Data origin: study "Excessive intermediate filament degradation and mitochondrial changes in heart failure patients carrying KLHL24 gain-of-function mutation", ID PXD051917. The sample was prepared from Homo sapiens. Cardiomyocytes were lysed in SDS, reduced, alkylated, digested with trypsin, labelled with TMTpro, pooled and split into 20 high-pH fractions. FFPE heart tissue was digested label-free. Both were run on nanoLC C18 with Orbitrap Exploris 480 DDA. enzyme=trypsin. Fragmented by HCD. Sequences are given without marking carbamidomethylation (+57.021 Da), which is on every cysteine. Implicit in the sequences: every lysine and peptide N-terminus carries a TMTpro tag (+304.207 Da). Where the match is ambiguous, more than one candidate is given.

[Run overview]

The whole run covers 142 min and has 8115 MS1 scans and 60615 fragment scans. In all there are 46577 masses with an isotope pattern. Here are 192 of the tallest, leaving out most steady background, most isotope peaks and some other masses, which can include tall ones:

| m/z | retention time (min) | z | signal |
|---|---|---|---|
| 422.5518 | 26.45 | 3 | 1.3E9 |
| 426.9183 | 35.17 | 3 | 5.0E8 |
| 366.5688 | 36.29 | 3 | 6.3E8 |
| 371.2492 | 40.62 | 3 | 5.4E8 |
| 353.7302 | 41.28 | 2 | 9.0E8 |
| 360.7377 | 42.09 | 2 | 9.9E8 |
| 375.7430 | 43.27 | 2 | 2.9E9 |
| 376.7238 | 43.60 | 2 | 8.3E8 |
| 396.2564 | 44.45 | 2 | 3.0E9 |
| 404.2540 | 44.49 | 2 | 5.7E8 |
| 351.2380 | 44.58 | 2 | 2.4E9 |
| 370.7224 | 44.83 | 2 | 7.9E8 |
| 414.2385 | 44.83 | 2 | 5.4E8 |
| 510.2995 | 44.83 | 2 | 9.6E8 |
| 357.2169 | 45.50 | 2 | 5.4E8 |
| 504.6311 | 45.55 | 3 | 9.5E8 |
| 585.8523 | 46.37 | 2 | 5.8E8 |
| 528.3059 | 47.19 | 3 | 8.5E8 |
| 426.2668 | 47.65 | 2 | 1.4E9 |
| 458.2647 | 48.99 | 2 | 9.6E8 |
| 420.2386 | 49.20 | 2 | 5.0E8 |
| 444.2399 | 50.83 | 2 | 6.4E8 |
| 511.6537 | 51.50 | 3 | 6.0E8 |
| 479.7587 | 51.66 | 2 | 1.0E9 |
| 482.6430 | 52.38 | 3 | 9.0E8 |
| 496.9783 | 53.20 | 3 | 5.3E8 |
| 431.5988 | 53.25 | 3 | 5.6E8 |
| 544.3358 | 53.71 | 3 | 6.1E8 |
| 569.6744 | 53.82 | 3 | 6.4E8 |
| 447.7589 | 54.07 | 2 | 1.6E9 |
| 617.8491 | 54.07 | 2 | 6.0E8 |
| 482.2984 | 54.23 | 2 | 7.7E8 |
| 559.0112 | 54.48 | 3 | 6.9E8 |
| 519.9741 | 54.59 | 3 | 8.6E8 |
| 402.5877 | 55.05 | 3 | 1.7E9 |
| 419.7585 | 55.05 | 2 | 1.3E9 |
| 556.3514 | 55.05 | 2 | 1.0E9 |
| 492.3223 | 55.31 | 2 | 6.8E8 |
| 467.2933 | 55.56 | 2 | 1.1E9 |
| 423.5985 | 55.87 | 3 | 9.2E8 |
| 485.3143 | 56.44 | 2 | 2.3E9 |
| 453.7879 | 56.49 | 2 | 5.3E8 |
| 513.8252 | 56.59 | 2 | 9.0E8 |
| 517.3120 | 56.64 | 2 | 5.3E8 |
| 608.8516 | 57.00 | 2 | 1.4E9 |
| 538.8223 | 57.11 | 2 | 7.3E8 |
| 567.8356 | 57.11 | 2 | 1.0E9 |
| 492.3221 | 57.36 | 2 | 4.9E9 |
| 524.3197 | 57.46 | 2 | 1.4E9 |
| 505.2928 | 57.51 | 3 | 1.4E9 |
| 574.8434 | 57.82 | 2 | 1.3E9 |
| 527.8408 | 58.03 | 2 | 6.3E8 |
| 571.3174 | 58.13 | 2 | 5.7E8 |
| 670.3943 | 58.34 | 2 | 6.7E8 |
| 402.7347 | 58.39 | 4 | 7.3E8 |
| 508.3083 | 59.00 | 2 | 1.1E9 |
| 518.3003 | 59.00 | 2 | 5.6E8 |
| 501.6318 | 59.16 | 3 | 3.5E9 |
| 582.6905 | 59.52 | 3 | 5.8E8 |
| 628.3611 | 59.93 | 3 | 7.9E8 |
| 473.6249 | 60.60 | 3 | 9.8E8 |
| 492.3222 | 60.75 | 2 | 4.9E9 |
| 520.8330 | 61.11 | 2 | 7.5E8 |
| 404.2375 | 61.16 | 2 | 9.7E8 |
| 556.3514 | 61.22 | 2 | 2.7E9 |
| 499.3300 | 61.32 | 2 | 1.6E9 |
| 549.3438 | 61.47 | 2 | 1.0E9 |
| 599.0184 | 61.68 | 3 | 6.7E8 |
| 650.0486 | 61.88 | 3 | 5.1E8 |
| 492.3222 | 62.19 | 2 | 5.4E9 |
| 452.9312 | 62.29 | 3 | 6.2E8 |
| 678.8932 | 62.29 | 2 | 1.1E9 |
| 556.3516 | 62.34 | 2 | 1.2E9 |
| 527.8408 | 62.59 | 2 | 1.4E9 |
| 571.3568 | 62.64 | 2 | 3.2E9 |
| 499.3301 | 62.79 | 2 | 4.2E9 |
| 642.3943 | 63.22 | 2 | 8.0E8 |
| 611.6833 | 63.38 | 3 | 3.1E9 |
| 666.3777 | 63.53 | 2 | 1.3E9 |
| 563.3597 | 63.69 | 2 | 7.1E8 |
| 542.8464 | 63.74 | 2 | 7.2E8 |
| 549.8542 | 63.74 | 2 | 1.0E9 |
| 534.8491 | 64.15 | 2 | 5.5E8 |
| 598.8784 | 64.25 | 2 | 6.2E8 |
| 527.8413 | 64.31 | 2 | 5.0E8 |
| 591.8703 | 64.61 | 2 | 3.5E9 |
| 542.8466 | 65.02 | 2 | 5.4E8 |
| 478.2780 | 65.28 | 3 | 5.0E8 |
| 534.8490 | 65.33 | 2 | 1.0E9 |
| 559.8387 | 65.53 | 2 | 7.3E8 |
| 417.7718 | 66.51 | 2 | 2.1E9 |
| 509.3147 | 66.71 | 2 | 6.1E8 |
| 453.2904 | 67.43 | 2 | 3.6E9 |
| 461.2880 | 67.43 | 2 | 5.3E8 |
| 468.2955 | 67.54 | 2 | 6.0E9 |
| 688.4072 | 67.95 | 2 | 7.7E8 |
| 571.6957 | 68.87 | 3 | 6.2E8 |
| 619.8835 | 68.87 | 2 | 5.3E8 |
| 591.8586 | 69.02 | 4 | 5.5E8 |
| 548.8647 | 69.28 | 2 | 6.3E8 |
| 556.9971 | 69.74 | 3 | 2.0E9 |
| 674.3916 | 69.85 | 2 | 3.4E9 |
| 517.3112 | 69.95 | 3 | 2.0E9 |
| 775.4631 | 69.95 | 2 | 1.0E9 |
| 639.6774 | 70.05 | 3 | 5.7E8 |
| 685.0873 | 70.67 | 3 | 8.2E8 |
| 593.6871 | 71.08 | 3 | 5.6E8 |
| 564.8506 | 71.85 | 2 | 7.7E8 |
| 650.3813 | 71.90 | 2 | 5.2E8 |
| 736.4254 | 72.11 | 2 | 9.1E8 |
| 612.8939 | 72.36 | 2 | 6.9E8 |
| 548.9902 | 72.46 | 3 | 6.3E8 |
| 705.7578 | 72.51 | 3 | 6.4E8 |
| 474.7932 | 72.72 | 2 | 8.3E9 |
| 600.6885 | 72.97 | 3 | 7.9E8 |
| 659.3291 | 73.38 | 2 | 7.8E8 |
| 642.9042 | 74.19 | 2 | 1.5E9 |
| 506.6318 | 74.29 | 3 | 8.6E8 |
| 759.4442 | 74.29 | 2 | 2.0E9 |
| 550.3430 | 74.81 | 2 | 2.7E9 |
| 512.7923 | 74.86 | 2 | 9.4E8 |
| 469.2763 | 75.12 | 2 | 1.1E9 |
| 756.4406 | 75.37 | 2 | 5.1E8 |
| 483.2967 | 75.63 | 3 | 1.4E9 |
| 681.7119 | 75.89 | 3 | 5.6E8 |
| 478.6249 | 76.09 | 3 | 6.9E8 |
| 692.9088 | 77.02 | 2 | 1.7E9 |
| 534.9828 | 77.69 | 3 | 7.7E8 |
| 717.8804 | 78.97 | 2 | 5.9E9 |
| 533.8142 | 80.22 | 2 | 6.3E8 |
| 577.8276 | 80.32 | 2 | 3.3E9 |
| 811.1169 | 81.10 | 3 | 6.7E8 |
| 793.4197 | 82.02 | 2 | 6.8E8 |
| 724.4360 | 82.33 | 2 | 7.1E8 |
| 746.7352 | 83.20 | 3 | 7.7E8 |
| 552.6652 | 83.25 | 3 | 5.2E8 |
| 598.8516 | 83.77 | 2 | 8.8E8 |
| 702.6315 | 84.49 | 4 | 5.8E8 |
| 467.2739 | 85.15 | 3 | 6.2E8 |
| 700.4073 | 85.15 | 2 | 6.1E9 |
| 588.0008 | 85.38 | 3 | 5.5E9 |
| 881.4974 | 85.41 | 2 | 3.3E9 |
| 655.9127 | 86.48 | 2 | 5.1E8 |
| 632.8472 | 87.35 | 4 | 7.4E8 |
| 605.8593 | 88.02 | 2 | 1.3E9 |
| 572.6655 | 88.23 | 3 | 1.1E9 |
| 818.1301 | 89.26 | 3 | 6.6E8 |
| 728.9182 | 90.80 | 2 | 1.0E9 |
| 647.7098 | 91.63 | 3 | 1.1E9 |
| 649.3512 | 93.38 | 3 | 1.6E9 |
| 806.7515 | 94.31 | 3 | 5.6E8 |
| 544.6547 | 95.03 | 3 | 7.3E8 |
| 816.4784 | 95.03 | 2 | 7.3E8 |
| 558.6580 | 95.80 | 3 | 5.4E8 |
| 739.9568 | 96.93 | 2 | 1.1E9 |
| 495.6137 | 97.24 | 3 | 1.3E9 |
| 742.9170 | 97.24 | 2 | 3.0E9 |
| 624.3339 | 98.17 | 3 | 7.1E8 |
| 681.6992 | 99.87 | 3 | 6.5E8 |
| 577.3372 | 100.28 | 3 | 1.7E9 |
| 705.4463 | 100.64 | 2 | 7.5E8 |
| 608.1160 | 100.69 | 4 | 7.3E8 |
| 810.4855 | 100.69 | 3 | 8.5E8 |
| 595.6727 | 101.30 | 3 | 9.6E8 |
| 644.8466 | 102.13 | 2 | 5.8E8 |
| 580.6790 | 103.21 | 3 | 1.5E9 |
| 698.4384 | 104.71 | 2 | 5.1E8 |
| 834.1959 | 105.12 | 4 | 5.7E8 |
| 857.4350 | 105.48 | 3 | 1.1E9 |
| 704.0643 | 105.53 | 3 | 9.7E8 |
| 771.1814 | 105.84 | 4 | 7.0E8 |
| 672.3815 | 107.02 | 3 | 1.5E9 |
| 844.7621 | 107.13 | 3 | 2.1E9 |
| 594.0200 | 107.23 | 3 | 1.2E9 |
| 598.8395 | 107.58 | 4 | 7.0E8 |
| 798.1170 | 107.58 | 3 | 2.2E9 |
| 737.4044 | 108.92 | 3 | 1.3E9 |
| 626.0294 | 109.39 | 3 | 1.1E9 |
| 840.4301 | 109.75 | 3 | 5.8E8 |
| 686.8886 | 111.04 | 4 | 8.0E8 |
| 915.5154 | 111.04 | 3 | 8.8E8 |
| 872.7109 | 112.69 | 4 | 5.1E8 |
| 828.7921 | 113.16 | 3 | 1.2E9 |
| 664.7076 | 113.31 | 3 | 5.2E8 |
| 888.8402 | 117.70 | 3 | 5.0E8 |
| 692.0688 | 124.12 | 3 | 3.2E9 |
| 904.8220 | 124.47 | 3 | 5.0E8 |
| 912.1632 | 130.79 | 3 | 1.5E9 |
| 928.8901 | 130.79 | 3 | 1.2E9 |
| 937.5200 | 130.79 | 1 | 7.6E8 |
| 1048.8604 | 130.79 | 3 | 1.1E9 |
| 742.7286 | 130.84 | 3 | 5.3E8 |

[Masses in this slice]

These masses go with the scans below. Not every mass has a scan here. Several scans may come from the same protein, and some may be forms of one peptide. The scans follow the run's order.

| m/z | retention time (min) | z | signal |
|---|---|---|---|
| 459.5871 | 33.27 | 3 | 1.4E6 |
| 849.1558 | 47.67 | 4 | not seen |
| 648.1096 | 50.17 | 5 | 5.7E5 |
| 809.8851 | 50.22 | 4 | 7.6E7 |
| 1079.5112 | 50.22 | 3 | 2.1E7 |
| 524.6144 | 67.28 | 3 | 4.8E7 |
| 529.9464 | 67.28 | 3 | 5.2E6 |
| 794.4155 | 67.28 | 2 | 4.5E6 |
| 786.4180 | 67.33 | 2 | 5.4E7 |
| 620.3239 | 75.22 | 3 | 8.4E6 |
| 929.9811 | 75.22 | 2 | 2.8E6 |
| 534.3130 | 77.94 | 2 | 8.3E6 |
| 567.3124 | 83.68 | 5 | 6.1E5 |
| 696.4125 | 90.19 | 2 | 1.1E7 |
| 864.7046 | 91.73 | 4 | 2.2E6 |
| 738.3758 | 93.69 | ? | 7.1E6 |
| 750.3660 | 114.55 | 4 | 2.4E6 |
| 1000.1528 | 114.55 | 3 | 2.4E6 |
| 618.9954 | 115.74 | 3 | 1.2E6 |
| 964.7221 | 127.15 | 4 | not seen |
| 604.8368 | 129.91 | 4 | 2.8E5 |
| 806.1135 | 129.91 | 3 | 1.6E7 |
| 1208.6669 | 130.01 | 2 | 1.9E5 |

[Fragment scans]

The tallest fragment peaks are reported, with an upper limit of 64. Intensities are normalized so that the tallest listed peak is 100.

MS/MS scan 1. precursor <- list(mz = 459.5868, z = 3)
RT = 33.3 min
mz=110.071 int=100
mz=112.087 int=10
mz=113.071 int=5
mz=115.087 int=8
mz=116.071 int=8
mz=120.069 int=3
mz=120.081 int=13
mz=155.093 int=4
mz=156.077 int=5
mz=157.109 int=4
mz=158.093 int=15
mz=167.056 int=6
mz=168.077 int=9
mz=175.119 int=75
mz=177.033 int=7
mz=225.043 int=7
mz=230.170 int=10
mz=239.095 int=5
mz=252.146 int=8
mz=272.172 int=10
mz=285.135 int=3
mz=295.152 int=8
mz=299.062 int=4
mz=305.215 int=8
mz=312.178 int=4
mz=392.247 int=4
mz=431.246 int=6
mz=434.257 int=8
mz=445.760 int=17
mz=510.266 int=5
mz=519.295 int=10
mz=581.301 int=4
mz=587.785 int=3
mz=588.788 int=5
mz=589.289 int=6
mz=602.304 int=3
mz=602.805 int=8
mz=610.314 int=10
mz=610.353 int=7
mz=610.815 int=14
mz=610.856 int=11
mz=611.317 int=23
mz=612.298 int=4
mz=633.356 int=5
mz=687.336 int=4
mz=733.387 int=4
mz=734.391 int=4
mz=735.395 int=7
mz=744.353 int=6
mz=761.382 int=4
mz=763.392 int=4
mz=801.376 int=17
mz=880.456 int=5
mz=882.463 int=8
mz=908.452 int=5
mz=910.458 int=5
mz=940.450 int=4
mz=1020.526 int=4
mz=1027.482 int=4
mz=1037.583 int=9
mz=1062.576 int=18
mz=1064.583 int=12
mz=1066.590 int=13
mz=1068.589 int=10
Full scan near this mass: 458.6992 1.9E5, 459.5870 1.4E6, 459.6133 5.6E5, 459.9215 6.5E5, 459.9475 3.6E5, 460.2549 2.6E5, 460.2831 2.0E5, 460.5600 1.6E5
Interpreted peaks:
- 110.071: imm(H)
- 112.087: imm(R-NH3)
- 120.081: imm(F)
- 157.109: y1-H2O
- 158.093: y1-NH3
- 175.119: y1
- 295.152: y2-NH3
- 305.215: whole tag
- 312.178: y2
- 392.247: b1
- 431.246: b7 2+
- 687.336: y7
- 744.353: y8
- 801.376: y9
Top candidate: SR[Dimethyl]GGGGGGFHR
How sure: 0.90
Source protein: Splicing factor, proline- and glutamine-rich (SFPQ, P23246)

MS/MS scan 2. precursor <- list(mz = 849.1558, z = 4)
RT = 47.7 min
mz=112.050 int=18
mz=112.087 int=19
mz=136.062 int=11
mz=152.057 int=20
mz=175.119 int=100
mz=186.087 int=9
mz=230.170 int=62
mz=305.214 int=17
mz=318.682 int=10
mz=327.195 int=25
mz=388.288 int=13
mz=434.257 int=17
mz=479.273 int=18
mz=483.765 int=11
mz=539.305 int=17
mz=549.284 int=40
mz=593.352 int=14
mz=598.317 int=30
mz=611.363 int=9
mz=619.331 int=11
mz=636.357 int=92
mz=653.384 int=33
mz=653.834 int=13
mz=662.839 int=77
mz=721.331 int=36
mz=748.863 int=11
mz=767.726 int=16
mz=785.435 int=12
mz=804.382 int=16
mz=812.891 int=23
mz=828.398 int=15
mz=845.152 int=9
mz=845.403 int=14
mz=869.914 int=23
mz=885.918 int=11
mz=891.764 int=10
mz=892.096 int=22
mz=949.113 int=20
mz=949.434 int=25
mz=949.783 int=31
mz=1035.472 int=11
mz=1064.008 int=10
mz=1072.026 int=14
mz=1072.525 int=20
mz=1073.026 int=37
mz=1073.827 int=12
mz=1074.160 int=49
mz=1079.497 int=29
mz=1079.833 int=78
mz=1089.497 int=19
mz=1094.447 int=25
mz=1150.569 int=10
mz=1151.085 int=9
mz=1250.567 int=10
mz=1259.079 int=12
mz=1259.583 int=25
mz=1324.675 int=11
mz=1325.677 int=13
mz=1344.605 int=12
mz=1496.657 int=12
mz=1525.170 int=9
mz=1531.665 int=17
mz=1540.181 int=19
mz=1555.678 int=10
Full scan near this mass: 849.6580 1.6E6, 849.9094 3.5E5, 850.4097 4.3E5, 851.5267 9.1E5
Interpreted peaks:
- 112.087: imm(R-NH3)
- 175.119: y1
- 186.087: QG internal
- 305.214: whole tag
- 318.682: y5-NH3 2+
- 327.195: y5 2+
- 434.257: b1
- 479.273: PPQR internal
- 483.765: y8 2+
- 539.305: y4-NH3
- 549.284: b2
- 598.317: y10 2+
- 636.357: y5-NH3
- 653.384: y5
- 653.834: y11-H2O 2+
- 662.839: y11 2+
- 721.331: b4
- 748.863: y13 2+
- 804.382: y14-NH3 2+
- 812.891: y14 2+
- 828.398: b9 2+
- 869.914: y15 2+
- 891.764: y20 3+
- 892.096: y20 3+ isotope
- 949.113: y22 3+
- 1035.472: b13 2+
- 1073.827: b23 3+
- 1094.447: b7
- 1324.675: y11
- 1325.677: y11 isotope
Top candidate: EDGN[Deamidated]EEDKENQGDETQGQQPPQRR
How sure: 0.98
Source protein: Y-box-binding protein 1 (YBX1, P67809)

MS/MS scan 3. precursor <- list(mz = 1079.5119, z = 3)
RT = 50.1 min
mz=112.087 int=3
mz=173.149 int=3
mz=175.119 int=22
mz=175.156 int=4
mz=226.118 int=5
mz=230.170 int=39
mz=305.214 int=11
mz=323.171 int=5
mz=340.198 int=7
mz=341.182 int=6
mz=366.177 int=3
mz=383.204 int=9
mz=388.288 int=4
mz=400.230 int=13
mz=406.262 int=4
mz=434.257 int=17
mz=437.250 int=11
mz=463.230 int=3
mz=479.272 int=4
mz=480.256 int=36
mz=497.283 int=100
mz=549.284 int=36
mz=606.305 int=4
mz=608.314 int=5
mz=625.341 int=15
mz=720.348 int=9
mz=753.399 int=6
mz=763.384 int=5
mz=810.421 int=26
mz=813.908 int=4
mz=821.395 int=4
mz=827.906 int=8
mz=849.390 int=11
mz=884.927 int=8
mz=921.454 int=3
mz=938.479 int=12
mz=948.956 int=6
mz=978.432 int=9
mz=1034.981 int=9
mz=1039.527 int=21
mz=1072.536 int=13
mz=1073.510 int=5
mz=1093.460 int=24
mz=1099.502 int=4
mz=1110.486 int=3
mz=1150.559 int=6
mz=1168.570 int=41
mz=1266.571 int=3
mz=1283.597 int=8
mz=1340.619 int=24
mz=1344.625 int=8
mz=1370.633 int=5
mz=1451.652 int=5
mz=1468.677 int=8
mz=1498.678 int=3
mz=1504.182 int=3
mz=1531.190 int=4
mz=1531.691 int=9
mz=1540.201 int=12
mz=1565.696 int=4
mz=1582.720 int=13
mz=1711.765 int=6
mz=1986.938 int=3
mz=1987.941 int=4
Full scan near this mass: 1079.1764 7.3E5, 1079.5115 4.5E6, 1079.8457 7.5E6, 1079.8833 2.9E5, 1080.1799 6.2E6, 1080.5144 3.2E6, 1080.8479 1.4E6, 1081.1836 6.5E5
Relative to scan 2, the neutral mass is about 157.08 Da lighter. Shared peaks include scan 2's b1, b2 and y1.
Interpreted peaks:
- 112.087: imm(R-NH3)
- 175.119: y1
- 226.118: QP internal
- 305.214: whole tag
- 323.171: QPP internal
- 383.204: y3-NH3
- 400.230: y3
- 406.262: a1
- 434.257: b1
- 479.272: y4-H2O
- 480.256: y4-NH3
- 497.283: y4
- 549.284: b2
- 606.305: b3
- 608.314: y5-NH3
- 625.341: y5
- 720.348: b4
- 753.399: y6
- 763.384: b8 2+
- 810.421: y7
- 821.395: a5
- 827.906: b9 2+
- 849.390: b5
- 884.927: b10 2+
- 921.454: y8-NH3
- 938.479: y8
- 948.956: b11 2+
- 978.432: b6
- 1034.981: b13 2+
- 1039.527: y9
- 1072.536: y16 2+
- 1073.510: precursor-H2O 3+
- 1093.460: b7
- 1099.502: b14 2+
- 1150.559: y10-H2O
- 1168.570: y10
- 1266.571: y11-NH3
- 1283.597: y11
- 1340.619: y12
- 1344.625: y21 2+
- 1370.633: b19 2+
- 1451.652: y13-NH3
- 1468.677: y13
- 1565.696: y14-NH3
- 1582.720: y14
- 1711.765: y15
Top candidate: EDGNEEDKENQGDETQGQQPPQR
How sure: 0.99
Source protein: Y-box-binding protein 1 (YBX1, P67809)

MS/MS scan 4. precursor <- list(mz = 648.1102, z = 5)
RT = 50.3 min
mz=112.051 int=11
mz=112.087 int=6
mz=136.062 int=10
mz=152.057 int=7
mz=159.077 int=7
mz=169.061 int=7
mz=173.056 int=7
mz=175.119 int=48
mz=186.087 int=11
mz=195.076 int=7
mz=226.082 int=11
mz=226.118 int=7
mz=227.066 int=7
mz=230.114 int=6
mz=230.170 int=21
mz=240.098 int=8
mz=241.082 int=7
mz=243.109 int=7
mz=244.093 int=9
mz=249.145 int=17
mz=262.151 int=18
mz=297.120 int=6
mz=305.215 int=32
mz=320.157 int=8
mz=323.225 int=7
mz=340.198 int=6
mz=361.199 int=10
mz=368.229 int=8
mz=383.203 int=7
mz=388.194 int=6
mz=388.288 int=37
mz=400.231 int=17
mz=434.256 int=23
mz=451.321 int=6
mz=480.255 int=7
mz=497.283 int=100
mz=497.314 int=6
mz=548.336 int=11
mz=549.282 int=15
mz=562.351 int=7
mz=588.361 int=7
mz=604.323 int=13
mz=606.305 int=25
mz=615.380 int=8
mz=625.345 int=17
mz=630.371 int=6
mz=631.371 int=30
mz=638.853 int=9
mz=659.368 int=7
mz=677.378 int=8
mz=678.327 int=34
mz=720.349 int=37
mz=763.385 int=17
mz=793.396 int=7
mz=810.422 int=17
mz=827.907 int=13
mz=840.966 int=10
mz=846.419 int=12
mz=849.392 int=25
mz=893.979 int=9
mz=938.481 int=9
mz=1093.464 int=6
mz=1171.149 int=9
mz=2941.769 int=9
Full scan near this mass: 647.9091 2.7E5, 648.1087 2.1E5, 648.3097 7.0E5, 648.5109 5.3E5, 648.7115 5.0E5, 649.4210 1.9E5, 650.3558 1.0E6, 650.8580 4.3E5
The same neutral mass as scan 3, at another charge and at about the same time. The peaks in common include scan 3's b8 2+, b9 2+, y1, y3, y4, y5, y7 and y8.
Interpreted peaks:
- 112.087: imm(R-NH3)
- 173.056: DG internal
- 175.119: y1
- 186.087: QG internal
- 226.082: NE-H2O internal
- 226.118: QP internal
- 230.114: TQ internal
- 243.109: NQ internal
- 244.093: NE internal
- 249.145: y4 2+
- 305.215: whole tag
- 383.203: y3-NH3
- 400.231: y3
- 434.256: b1
- 480.255: y4-NH3
- 497.283: y4
- 548.336: DK internal
- 549.282: b2
- 562.351: KE internal
- 606.305: b3
- 625.345: y5
- 659.368: EDK-H2O internal
- 677.378: EDK internal
- 720.349: b4
- 763.385: b8 2+
- 793.396: y7-NH3
- 810.422: y7
- 827.907: b9 2+
- 849.392: b5
- 938.481: y8
- 1093.464: b7
Top candidate: EDGNEEDKENQGDETQGQQPPQR
How sure: 0.99
Source protein: Y-box-binding protein 1 (YBX1, P67809)

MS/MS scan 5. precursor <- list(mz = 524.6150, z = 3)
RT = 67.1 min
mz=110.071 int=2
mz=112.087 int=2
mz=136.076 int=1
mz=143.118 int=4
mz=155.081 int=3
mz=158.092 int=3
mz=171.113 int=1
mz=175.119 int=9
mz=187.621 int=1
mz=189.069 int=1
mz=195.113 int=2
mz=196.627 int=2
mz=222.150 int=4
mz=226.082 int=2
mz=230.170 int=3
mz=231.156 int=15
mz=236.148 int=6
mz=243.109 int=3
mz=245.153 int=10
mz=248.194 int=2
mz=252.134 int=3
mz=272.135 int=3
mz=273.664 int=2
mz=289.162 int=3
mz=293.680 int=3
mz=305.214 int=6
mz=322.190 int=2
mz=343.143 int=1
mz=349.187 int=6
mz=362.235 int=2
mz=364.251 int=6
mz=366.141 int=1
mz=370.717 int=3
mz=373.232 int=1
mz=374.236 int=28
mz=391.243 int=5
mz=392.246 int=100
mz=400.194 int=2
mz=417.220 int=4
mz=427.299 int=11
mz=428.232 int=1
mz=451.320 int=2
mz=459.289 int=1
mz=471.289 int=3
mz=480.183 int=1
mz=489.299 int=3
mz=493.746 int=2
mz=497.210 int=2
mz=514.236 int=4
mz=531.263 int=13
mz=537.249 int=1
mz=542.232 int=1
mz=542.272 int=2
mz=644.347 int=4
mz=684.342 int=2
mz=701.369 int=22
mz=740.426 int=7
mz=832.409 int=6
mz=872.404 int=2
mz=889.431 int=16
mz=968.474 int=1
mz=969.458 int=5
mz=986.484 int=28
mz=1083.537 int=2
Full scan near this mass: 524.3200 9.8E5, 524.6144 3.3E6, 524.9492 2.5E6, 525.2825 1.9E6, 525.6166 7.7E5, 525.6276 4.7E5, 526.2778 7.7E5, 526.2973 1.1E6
Interpreted peaks:
- 112.087: imm(R-NH3)
- 143.118: GL-CO internal
- 155.081: PG internal
- 158.092: y1-NH3
- 171.113: GL internal
- 175.119: y1
- 189.069: GM internal
- 195.113: PP internal
- 243.109: NQ internal
- 252.134: PPG internal
- 272.135: y2-NH3
- 289.162: y2
- 305.214: whole tag
- 343.143: PGMG internal
- 349.187: PPPG internal
- 364.251: a1
- 392.246: b1
- 400.194: y3-NH3
- 417.220: y3
- 471.289: b2-H2O
- 489.299: b2
- 493.746: y9 2+
- 514.236: y4-NH3
- 531.263: y4
- 537.249: PPPGMG internal
- 542.272: y10 2+
- 644.347: y5
- 684.342: y6-NH3
- 701.369: y6
- 740.426: b5
- 832.409: y7
- 872.404: y8-NH3
- 889.431: y8
- 969.458: y9-NH3
- 986.484: y9
- 1083.537: y10
Top candidate: SPPPGMGLNQNR
How sure: 0.99
Source protein: Splicing factor, proline- and glutamine-rich (SFPQ, P23246)

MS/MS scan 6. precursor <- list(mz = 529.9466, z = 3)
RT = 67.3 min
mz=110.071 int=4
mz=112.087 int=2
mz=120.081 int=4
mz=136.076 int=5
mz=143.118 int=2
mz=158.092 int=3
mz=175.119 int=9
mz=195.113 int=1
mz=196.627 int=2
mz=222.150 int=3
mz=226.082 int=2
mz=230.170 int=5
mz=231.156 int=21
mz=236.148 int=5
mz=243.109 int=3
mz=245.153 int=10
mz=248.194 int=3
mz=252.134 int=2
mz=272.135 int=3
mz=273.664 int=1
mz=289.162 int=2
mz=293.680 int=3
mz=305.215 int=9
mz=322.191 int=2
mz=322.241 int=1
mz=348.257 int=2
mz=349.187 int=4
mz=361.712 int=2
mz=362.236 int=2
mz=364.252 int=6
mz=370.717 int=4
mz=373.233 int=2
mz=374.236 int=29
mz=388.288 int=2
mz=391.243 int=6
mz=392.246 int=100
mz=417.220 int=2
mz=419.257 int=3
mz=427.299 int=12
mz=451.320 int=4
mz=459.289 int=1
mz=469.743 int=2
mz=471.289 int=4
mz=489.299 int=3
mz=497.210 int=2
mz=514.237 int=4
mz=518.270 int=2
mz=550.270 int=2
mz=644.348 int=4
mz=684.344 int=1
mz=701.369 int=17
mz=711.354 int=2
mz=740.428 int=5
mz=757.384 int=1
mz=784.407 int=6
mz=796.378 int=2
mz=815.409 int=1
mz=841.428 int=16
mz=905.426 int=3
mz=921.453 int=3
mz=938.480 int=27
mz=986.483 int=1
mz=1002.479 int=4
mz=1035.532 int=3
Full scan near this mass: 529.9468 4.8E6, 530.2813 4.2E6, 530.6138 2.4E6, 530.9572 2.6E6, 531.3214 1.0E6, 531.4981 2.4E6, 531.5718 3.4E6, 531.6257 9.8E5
Compared with scan 5, this peptide measures about 15.99 Da heavier. Shared peaks include that scan's b1, b2, b5, y1, y2, y3, y5 and y6. Moved by the same mass, divided by the ion's charge: that scan's y8 to 905.426, y9 to 1002.479, y10 2+ to 550.270.
Interpreted peaks:
- 112.087: imm(R-NH3)
- 158.092: y1-NH3
- 175.119: y1
- 195.113: PP internal
- 243.109: NQ internal
- 252.134: PPG internal
- 272.135: y2-NH3
- 289.162: y2
- 305.215: whole tag
- 349.187: PPPG internal
- 364.252: a1
- 392.246: b1
- 417.220: y3
- 471.289: b2-H2O
- 489.299: b2
- 514.237: y4-NH3
- 518.270: y10-CH4SO 2+
- 550.270: y10 2+
- 644.348: y5
- 684.344: y6-NH3
- 701.369: y6
- 740.428: b5
- 784.407: y7-CH4SO
- 841.428: y8-CH4SO
- 905.426: y8
- 938.480: y9-CH4SO
- 1002.479: y9
- 1035.532: y10-CH4SO
Top candidate: SPPPGM[Oxidation]GLNQNR
How sure: 0.99
Source protein: Splicing factor, proline- and glutamine-rich (SFPQ, P23246)

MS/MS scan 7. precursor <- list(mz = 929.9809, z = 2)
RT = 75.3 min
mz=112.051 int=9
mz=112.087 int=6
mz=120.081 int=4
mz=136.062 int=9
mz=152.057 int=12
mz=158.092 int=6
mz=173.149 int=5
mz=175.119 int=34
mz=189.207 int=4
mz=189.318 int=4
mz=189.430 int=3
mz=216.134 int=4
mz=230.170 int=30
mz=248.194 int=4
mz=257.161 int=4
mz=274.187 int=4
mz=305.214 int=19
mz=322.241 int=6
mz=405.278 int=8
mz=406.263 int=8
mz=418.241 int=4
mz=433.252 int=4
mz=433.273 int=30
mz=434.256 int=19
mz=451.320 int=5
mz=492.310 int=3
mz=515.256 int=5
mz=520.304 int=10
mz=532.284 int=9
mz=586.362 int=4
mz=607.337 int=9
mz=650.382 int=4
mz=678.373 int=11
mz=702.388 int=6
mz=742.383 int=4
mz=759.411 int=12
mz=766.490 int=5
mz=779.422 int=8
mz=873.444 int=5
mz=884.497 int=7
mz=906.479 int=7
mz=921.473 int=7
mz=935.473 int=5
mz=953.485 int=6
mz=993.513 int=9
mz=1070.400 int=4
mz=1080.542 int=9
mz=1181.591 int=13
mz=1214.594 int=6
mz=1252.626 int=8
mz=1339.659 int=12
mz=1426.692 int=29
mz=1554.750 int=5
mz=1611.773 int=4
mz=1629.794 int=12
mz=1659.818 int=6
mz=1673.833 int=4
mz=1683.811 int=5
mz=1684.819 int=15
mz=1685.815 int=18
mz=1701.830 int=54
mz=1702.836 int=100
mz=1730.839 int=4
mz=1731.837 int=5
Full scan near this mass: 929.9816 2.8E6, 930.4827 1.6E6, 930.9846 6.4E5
Interpreted peaks:
- 112.087: imm(R-NH3)
- 120.081: imm(F)
- 158.092: y1-NH3
- 175.119: y1
- 257.161: y2-NH3
- 274.187: y2
- 305.214: whole tag
- 405.278: a1
- 418.241: y4
- 433.273: b1
- 492.310: a2
- 515.256: y6-NH3
- 520.304: b2
- 532.284: y6
- 607.337: b3
- 650.382: a4
- 678.373: b4
- 702.388: y8
- 742.383: y9-NH3
- 759.411: y9
- 779.422: b5
- 906.479: y10
- 921.473: precursor-NH3 2+
- 935.473: b7-H2O
- 953.485: b7
- 993.513: y11
- 1080.542: y12
- 1181.591: y13
- 1214.594: b10
- 1252.626: y14
- 1339.659: y15
- 1426.692: y16
Top candidate: QSSATSSFGGLGGGSVR
How sure: 0.99
Source protein: Keratin, type I cytoskeletal 19 (KRT19, P08727) (or a close relative)

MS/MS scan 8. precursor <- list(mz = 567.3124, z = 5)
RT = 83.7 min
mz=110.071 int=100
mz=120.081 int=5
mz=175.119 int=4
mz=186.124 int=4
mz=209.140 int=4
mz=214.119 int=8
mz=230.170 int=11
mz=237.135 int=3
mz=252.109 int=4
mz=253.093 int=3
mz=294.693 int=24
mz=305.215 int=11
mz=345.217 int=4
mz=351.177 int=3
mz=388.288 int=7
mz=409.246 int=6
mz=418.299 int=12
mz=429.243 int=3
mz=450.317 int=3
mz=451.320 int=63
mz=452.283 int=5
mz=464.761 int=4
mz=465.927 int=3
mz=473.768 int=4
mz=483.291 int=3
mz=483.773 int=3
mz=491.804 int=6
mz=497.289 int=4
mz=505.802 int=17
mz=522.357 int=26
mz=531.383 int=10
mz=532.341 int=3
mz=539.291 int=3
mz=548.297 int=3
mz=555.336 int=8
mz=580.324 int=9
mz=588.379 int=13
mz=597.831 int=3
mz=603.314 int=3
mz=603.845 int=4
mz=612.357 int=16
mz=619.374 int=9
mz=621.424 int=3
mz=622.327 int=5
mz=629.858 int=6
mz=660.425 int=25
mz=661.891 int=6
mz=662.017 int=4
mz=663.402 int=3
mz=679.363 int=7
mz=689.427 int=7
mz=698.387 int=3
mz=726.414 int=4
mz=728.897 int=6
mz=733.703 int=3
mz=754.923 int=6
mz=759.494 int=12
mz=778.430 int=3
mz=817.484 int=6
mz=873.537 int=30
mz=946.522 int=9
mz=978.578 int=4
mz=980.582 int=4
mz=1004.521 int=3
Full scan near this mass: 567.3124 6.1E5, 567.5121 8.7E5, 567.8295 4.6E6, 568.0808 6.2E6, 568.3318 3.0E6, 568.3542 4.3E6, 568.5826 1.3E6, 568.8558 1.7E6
Interpreted peaks:
- 110.071: imm(H)
- 120.081: imm(F)
- 305.215: whole tag
- 429.243: b6 2+
- 451.320: y1
- 522.357: y2
- 539.291: b8-H2O 2+
- 548.297: b8 2+
- 597.831: b9 2+
- 603.314: b14 3+
- 622.327: b15 3+
- 663.402: b4
- 679.363: b10 2+
- 728.897: b11 2+
- 778.430: b12 2+
Top candidate: TGISHGHTVYVVHDGFEGLAK
How sure: 0.99
Source protein: ATP-dependent 6-phosphofructokinase, liver type (PFKL, P17858)
Likely also present: ILEVNHVNVEGATHK, charge 4, m/z 567.83; its peaks: b2 531.383, y2 588.379, b3 660.425, y3 689.427, b4 759.494, y5 817.484, b5 873.537, y6 946.522

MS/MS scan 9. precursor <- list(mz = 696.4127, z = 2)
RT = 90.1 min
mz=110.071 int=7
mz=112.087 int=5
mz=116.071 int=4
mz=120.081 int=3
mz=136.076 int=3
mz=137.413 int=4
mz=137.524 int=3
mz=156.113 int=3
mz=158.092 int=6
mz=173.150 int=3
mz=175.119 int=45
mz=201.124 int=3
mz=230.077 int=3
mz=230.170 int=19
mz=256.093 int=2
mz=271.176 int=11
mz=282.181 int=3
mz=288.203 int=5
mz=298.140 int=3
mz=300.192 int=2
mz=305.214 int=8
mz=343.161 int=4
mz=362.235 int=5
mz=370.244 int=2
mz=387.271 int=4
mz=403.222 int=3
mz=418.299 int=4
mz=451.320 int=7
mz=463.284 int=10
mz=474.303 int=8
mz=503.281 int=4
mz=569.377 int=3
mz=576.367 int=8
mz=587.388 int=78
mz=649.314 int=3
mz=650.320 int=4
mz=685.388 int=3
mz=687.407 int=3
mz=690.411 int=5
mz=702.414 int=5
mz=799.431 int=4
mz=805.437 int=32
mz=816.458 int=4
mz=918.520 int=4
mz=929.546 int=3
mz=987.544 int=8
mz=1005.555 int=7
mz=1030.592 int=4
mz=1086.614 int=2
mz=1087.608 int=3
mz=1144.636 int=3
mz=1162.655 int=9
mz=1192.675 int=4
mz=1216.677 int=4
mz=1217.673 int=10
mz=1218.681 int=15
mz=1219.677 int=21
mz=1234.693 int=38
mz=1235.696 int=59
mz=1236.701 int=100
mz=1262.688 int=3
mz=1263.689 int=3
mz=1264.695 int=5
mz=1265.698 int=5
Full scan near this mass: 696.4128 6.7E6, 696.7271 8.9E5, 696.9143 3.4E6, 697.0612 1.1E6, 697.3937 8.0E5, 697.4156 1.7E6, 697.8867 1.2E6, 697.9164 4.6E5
Interpreted peaks:
- 112.087: imm(R-NH3)
- 158.092: y1-NH3
- 175.119: y1
- 201.124: IS internal
- 230.077: ND internal
- 271.176: y2-NH3
- 282.181: ISV-H2O internal
- 288.203: y2
- 300.192: ISV internal
- 305.214: whole tag
- 343.161: IND internal
- 362.235: b1
- 370.244: y3-NH3
- 387.271: y3
- 463.284: b2
- 474.303: y4
- 569.377: y5-H2O
- 576.367: b3
- 587.388: y5
- 685.388: y6-NH3
- 687.407: precursor-H2O 2+
- 690.411: b4
- 702.414: y6
- 799.431: y7-NH3
- 805.437: b5
- 816.458: y7
- 918.520: b6
- 929.546: y8
- 987.544: b7-H2O
- 1005.555: b7
- 1030.592: y9
- 1086.614: b8-H2O
- 1087.608: b8-H2O isotope
Top candidate: GTINDISVLR
How sure: 0.99
Source protein: Alanyl-tRNA editing protein Aarsd1 (AARSD1, Q9BTE6)

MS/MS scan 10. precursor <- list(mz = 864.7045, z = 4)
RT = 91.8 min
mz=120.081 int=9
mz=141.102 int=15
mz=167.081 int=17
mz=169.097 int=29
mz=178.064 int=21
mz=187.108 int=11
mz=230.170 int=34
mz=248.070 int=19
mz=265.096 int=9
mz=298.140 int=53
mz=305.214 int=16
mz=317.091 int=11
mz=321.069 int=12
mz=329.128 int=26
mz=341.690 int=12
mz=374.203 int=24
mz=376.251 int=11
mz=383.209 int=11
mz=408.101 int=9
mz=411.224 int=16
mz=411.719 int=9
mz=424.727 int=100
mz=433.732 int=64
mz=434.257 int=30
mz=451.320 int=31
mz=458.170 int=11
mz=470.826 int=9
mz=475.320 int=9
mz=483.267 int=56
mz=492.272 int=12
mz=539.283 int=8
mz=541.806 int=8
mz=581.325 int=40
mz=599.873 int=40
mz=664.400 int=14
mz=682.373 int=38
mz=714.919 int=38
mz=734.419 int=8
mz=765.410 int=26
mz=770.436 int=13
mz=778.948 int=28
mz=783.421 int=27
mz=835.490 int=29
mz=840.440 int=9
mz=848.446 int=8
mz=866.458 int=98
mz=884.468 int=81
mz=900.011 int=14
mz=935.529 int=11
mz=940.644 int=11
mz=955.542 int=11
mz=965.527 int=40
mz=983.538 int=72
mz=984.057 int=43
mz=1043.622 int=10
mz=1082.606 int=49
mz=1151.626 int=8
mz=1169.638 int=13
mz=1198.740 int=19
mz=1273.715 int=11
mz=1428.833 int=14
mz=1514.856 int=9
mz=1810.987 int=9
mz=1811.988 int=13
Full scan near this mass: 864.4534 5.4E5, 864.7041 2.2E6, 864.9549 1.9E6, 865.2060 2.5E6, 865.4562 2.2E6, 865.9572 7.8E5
Interpreted peaks:
- 120.081: imm(F)
- 141.102: PA-CO internal
- 169.097: PA internal
- 187.108: VS internal
- 248.070: SC internal
- 298.140: PAE internal
- 305.214: whole tag
- 321.069: CC internal
- 329.128: CPA internal
- 408.101: SCC internal
- 411.224: PAEL internal
- 434.257: b1
- 451.320: y1
- 458.170: CPAE internal
- 470.826: y3 2+
- 539.283: PAELQ internal
- 581.325: b2
- 599.873: y6 2+
- 664.400: y7 2+
- 682.373: b3
- 714.919: y8 2+
- 765.410: b4-H2O
- 770.436: y9-NH3 2+
- 778.948: y9 2+
- 783.421: b4
- 835.490: y10 2+
- 866.458: b5-H2O
- 884.468: b5
- 900.011: y11 2+
- 935.529: y12 2+
- 940.644: y3
- 955.542: a6
- 965.527: b6-H2O
- 983.538: b6
- 984.057: y13 2+
- 1082.606: b7
- 1151.626: b8-H2O
- 1169.638: b8
- 1198.740: y6
- 1428.833: y8
Top candidate: EFTTTVVSCCPAELQTEGSNGKK
How sure: 0.99
Source protein: Alanyl-tRNA editing protein Aarsd1 (AARSD1, Q9BTE6)

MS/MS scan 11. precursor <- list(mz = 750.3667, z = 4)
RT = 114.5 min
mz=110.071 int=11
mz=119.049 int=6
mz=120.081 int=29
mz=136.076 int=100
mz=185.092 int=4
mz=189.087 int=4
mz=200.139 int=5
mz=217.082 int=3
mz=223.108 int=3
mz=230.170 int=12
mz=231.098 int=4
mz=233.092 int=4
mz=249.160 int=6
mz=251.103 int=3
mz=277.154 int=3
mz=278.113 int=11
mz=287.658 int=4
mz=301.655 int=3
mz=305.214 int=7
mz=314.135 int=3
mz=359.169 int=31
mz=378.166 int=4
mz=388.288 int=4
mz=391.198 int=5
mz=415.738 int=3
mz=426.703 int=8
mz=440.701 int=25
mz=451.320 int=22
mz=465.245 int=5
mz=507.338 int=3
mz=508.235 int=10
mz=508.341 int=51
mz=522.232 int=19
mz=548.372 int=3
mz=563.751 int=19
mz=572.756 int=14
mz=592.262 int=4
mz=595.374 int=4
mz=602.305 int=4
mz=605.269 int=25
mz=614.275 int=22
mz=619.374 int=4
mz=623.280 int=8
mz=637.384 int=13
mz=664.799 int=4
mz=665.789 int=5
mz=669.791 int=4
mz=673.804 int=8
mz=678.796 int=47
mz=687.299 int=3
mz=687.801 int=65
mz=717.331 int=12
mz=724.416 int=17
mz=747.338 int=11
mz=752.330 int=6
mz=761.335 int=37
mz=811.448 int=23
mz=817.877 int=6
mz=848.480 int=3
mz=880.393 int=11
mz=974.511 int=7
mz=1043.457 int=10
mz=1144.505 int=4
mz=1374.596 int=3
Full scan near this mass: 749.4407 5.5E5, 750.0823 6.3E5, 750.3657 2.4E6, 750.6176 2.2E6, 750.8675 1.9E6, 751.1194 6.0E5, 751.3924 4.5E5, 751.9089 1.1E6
Interpreted peaks:
- 110.071: imm(H)
- 120.081: imm(F)
- 136.076: imm(Y)
- 189.087: SE-CO internal
- 217.082: SE internal
- 223.108: YS-CO internal
- 231.098: TE internal
- 233.092: YS-H2O internal
- 249.160: LY-CO internal
- 251.103: YS internal
- 277.154: LY internal
- 278.113: YN internal
- 301.655: b2 2+
- 305.214: whole tag
- 359.169: b3 2+
- 378.166: TEF internal
- 391.198: LYN internal
- 440.701: b4 2+
- 451.320: y1
- 465.245: b1
- 508.341: y2
- 522.232: b5 2+
- 563.751: b6-H2O 2+
- 572.756: b6 2+
- 602.305: b2
- 614.275: b7-H2O 2+
- 619.374: y3-H2O
- 623.280: b7 2+
- 637.384: y3
- 678.796: b8-H2O 2+
- 687.801: b8 2+
- 717.331: b3
- 724.416: y4
- 752.330: b9-H2O 2+
- 761.335: b9 2+
- 811.448: y5
- 817.877: b10 2+
- 880.393: b4
- 974.511: y6
- 1043.457: b5
- 1144.505: b6
- 1374.596: b8
Top candidate: CHDYYTTEFLYNLYSSEGK
How sure: 0.99
Source protein: ATP-dependent 6-phosphofructokinase, liver type (PFKL, P17858)

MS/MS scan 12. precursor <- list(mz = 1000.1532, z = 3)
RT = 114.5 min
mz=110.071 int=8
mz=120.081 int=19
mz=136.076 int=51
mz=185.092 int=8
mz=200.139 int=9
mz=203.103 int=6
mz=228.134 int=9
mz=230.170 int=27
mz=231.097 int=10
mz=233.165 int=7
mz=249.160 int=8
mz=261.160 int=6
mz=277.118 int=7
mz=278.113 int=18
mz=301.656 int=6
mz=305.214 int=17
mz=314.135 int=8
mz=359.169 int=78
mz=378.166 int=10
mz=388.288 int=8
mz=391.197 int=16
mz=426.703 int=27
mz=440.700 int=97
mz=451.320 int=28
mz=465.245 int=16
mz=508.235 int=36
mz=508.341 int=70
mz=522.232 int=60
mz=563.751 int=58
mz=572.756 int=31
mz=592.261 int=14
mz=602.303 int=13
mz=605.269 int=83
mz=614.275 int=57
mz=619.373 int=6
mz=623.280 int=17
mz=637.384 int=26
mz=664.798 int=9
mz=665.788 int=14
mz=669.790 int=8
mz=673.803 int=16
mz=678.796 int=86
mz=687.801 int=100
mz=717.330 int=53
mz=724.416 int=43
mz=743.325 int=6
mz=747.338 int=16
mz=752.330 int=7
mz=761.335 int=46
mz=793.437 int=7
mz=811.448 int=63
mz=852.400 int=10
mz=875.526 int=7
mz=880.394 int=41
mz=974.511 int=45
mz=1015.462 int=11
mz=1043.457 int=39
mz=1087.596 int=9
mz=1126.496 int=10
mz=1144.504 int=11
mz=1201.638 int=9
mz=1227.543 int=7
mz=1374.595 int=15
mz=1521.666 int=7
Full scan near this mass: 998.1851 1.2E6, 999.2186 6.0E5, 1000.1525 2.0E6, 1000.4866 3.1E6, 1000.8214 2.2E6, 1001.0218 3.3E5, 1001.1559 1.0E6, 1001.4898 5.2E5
The same neutral mass as scan 11, in a different charge state and at about the same time. The peaks in common include that scan's b8 2+, b9 2+, y1, y2, y3, y4, y5 and y6.
Interpreted peaks:
- 110.071: imm(H)
- 120.081: imm(F)
- 136.076: imm(Y)
- 185.092: TT-H2O internal
- 200.139: NL-CO internal
- 203.103: TT internal
- 228.134: NL internal
- 231.097: TE internal
- 233.165: FL-CO internal
- 261.160: FL internal
- 277.118: EF internal
- 278.113: YN internal
- 301.656: b2 2+
- 305.214: whole tag
- 359.169: b3 2+
- 378.166: TEF internal
- 391.197: LYN internal
- 440.700: b4 2+
- 451.320: y1
- 465.245: b1
- 508.341: y2
- 522.232: b5 2+
- 563.751: b6-H2O 2+
- 572.756: b6 2+
- 602.303: b2
- 614.275: b7-H2O 2+
- 619.373: y3-H2O
- 623.280: b7 2+
- 637.384: y3
- 678.796: b8-H2O 2+
- 687.801: b8 2+
- 717.330: b3
- 724.416: y4
- 752.330: b9-H2O 2+
- 761.335: b9 2+
- 793.437: y5-H2O
- 811.448: y5
- 852.400: a4
- 880.394: b4
- 974.511: y6
- 1015.462: a5
- 1043.457: b5
- 1087.596: y7
- 1126.496: b6-H2O
- 1144.504: b6
- 1201.638: y8
- 1227.543: b7-H2O
- 1374.595: b8
- 1521.666: b9
Top candidate: CHDYYTTEFLYNLYSSEGK
How sure: 0.99
Source protein: ATP-dependent 6-phosphofructokinase, liver type (PFKL, P17858)

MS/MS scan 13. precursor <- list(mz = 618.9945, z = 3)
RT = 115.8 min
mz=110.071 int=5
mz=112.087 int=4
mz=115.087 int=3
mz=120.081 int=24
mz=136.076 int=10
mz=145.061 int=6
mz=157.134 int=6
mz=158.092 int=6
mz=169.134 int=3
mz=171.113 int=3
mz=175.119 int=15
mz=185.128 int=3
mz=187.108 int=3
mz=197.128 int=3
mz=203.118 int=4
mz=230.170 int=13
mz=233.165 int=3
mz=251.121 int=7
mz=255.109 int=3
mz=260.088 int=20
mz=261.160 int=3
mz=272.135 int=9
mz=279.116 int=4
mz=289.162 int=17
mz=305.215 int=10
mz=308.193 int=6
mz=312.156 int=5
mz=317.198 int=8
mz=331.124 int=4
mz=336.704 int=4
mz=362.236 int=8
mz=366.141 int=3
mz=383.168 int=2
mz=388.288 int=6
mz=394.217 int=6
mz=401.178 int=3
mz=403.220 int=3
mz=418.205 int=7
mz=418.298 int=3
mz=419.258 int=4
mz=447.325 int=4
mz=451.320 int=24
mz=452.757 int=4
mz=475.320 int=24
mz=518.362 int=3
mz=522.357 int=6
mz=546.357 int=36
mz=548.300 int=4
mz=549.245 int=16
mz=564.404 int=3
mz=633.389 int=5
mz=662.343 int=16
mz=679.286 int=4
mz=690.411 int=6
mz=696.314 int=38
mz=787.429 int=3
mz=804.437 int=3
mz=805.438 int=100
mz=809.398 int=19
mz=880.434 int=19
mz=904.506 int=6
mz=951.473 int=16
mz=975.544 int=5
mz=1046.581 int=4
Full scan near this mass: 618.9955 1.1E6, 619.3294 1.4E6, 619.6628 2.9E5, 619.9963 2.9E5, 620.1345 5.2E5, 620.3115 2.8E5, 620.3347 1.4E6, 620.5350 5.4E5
Interpreted peaks:
- 112.087: imm(R-NH3)
- 120.081: imm(F)
- 145.061: SG internal
- 157.134: LA-CO internal
- 158.092: y1-NH3
- 171.113: VA internal
- 175.119: y1
- 185.128: LA internal
- 233.165: IF-CO internal
- 251.121: FM-CO internal
- 260.088: SGD internal
- 261.160: IF internal
- 272.135: y2-NH3
- 279.116: FM internal
- 289.162: y2
- 305.215: whole tag
- 331.124: ASGD internal
- 362.236: b1
- 401.178: y3-NH3
- 418.205: y3
- 447.325: a2
- 475.320: b2
- 518.362: a3
- 546.357: b3
- 549.245: y4
- 633.389: b4
- 679.286: y5-NH3
- 690.411: b5
- 696.314: y5
- 787.429: b6-H2O
- 805.438: b6
- 809.398: y6
- 880.434: y7
- 904.506: b7
- 951.473: y8
- 975.544: b8
- 1046.581: b9
Top candidate: GLASGDVAAIFMENR
How sure: 0.99
Source protein: Long-chain fatty acid transport protein 4 (SLC27A4, Q6P1M0)

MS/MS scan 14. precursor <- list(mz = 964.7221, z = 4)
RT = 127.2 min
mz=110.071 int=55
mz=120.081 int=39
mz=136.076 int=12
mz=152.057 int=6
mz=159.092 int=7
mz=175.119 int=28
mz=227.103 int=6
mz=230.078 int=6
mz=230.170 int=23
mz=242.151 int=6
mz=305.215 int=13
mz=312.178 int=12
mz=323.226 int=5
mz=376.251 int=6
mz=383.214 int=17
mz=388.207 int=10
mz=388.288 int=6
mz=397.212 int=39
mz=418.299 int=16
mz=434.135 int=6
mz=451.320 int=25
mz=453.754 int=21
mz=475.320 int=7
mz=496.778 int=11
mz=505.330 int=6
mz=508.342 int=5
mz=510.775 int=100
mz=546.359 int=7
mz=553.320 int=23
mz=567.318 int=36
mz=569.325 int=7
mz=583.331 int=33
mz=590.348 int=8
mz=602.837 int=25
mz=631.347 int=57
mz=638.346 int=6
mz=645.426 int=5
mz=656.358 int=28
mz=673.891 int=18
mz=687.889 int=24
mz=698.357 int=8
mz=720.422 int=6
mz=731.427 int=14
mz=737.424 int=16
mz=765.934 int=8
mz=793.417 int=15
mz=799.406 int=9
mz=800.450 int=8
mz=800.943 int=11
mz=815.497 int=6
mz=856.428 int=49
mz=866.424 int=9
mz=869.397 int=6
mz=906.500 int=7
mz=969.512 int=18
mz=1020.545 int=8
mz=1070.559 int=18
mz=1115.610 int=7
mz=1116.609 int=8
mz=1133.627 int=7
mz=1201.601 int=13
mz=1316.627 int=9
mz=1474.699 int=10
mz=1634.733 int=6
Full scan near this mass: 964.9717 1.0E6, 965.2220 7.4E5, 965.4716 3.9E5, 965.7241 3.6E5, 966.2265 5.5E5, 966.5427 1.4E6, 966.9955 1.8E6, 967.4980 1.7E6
Interpreted peaks:
- 110.071: imm(H)
- 120.081: imm(F)
- 136.076: imm(Y)
- 175.119: y1
- 230.078: DN internal
- 242.151: IAG internal
- 305.215: whole tag
- 312.178: y2
- 388.207: b4-H2O 2+
- 397.212: b4 2+
- 434.135: CGTD internal
- 453.754: b5 2+
- 510.775: b6 2+
- 567.318: b7 2+
- 569.325: b2
- 583.331: y5
- 602.837: b8 2+
- 631.347: b9 2+
- 638.346: b3-H2O
- 656.358: b3
- 687.889: b10 2+
- 698.357: y6
- 737.424: b11 2+
- 765.934: b12 2+
- 793.417: b4
- 799.406: y7
- 800.450: b13-H2O 2+
- 800.943: b13-NH3 2+
- 856.428: y8
- 906.500: b5
- 969.512: y9
- 1020.545: b6
- 1070.559: y10
- 1115.610: b7-H2O
- 1116.609: b7-NH3
- 1133.627: b7
- 1201.601: y11
- 1316.627: y12
- 1474.699: y14
- 1634.733: y15
Top candidate: TYSHLNIAGLVGSIDNDFCGTDMTIGTDSALHR
How sure: 0.98
Source protein: ATP-dependent 6-phosphofructokinase, liver type (PFKL, P17858)

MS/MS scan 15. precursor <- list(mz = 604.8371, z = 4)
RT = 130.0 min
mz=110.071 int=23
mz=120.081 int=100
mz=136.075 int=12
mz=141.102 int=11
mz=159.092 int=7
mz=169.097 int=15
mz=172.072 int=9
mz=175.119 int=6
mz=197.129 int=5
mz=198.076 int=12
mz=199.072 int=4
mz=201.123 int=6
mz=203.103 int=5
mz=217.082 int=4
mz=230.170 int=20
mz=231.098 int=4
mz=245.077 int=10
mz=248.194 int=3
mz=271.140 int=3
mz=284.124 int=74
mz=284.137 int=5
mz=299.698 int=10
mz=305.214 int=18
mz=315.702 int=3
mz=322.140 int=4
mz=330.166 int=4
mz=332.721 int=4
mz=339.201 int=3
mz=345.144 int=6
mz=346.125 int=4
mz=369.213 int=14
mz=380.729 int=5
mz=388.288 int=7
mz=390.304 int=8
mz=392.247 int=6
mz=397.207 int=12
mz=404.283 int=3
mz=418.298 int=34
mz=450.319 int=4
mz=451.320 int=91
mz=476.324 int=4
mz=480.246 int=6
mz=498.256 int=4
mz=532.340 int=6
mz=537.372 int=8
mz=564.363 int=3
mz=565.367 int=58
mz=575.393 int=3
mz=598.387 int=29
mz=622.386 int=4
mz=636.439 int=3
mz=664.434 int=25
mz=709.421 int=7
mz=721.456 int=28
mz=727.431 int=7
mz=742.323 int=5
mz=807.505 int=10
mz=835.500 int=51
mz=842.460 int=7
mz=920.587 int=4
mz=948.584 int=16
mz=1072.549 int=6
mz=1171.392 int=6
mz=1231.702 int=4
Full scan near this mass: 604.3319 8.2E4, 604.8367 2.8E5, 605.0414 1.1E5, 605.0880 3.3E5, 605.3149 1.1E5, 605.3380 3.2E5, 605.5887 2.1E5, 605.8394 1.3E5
Interpreted peaks:
- 120.081: imm(F)
- 141.102: PA-CO internal
- 169.097: PA internal
- 172.072: GN internal
- 203.103: TE-CO internal
- 217.082: ED-CO internal
- 231.098: TE internal
- 245.077: ED internal
- 271.140: VGN internal
- 284.124: PAD internal
- 299.698: y2 2+
- 305.214: whole tag
- 330.166: DIT internal
- 346.125: TED internal
- 390.304: a1
- 397.207: LPAD internal
- 418.298: b1
- 451.320: y1
- 498.256: PADIT internal
- 537.372: a2
- 565.367: b2
- 598.387: y2
- 636.439: a3
- 664.434: b3
- 709.421: y3-H2O
- 721.456: b4
- 727.431: y3
- 807.505: a5
- 835.500: b5
- 842.460: y4
- 920.587: a6
- 948.584: b6
- 1072.549: y6
- 1231.702: b9
Top candidate: LFVGNLPADITEDEFK
How sure: 0.99
Source protein: Splicing factor, proline- and glutamine-rich (SFPQ, P23246)

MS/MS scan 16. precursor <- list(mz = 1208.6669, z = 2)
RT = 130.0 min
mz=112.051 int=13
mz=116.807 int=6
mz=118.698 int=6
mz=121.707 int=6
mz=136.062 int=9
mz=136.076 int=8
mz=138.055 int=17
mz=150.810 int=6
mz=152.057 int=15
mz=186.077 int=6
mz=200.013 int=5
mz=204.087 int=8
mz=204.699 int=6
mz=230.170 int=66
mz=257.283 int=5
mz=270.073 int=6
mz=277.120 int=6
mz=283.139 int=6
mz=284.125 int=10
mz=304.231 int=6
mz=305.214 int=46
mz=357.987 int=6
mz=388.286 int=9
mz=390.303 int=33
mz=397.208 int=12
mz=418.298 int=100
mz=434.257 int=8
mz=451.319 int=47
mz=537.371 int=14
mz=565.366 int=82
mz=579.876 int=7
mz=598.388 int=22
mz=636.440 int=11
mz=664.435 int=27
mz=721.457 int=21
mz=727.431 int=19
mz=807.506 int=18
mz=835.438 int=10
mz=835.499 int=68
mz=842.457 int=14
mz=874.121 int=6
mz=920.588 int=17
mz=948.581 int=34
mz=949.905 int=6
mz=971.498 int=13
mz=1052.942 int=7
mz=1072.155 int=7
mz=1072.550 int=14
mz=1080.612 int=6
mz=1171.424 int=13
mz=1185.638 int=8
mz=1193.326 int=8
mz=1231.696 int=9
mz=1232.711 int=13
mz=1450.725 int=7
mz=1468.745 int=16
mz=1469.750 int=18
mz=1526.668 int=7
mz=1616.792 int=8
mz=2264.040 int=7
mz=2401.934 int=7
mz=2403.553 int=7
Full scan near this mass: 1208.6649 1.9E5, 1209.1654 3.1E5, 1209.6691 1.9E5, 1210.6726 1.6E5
Same neutral mass as scan 15, in a different charge state and at about the same time. Recurring here: scan 15's b5, b6, b9, y1, y2, y3, y4 and y6.
Interpreted peaks:
- 277.120: EF internal
- 284.125: PAD internal
- 305.214: whole tag
- 390.303: a1
- 397.208: LPAD internal
- 418.298: b1
- 451.319: y1
- 537.371: a2
- 565.366: b2
- 598.388: y2
- 636.440: a3
- 664.435: b3
- 721.457: b4
- 727.431: y3
- 807.506: a5
- 835.499: b5
- 842.457: y4
- 920.588: a6
- 948.581: b6
- 971.498: y5
- 1072.550: y6
- 1185.638: y7
- 1231.696: b9
- 1450.725: y10-H2O
- 1468.745: y10
- 1469.750: y10 isotope
Top candidate: LFVGNLPADITEDEFK
How sure: 0.99
Source protein: Splicing factor, proline- and glutamine-rich (SFPQ, P23246)

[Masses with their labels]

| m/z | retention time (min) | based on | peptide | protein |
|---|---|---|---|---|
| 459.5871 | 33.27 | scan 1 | SR[Dimethyl]GGGGGGFHR | SFPQ |
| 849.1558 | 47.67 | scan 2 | EDGN[Deamidated]EEDKENQGDETQGQQPPQRR | YBX1 |
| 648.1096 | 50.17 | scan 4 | EDGNEEDKENQGDETQGQQPPQR | YBX1 |
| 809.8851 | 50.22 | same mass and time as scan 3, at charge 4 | EDGNEEDKENQGDETQGQQPPQR | YBX1 |
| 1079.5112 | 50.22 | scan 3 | EDGNEEDKENQGDETQGQQPPQR | YBX1 |
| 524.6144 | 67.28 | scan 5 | SPPPGMGLNQNR | SFPQ |
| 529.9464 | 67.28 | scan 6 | SPPPGM[Oxidation]GLNQNR | SFPQ |
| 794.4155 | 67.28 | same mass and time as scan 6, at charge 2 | SPPPGM[Oxidation]GLNQNR | SFPQ |
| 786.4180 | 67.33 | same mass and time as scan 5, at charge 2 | SPPPGMGLNQNR | SFPQ |
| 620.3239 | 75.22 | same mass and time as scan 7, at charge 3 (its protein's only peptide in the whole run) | QSSATSSFGGLGGGSVR | KRT19 (or a close relative) (rests on one peptide) |
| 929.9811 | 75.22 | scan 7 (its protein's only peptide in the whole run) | QSSATSSFGGLGGGSVR | KRT19 (or a close relative) (rests on one peptide) |
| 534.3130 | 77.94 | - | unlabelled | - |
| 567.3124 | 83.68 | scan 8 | TGISHGHTVYVVHDGFEGLAK | PFKL |
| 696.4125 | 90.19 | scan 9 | GTINDISVLR | AARSD1 |
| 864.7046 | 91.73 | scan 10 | EFTTTVVSCCPAELQTEGSNGKK | AARSD1 |
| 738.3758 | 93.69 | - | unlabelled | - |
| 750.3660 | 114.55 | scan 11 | CHDYYTTEFLYNLYSSEGK | PFKL |
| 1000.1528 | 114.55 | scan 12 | CHDYYTTEFLYNLYSSEGK | PFKL |
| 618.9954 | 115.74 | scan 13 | GLASGDVAAIFMENR | SLC27A4 |
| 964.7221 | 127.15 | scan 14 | TYSHLNIAGLVGSIDNDFCGTDMTIGTDSALHR | PFKL |
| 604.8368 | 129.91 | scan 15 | LFVGNLPADITEDEFK | SFPQ |
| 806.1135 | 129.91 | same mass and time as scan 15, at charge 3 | LFVGNLPADITEDEFK | SFPQ |
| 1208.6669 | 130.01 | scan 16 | LFVGNLPADITEDEFK | SFPQ |

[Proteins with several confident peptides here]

- Scans 1, 5, 6, 15 and 16: 3 peptides of Splicing factor, proline- and glutamine-rich (SFPQ, P23246). These scans cover residues 8-18, 33-44 and 299-314 of its 707 residues.
- Scans 2, 3 and 4: 2 peptides of Y-box-binding protein 1 (YBX1, P67809). These scans cover residues 257-280 of its 324 residues.
- Scans 8, 11, 12 and 14: 3 peptides of ATP-dependent 6-phosphofructokinase, liver type (PFKL, P17858). These scans cover residues 152-184, 424-444 and 630-648 of its 780 residues.
- Scans 9 and 10: 2 peptides of Alanyl-tRNA editing protein Aarsd1 (AARSD1, Q9BTE6). These scans cover residues 13-35 and 62-71 of its 412 residues.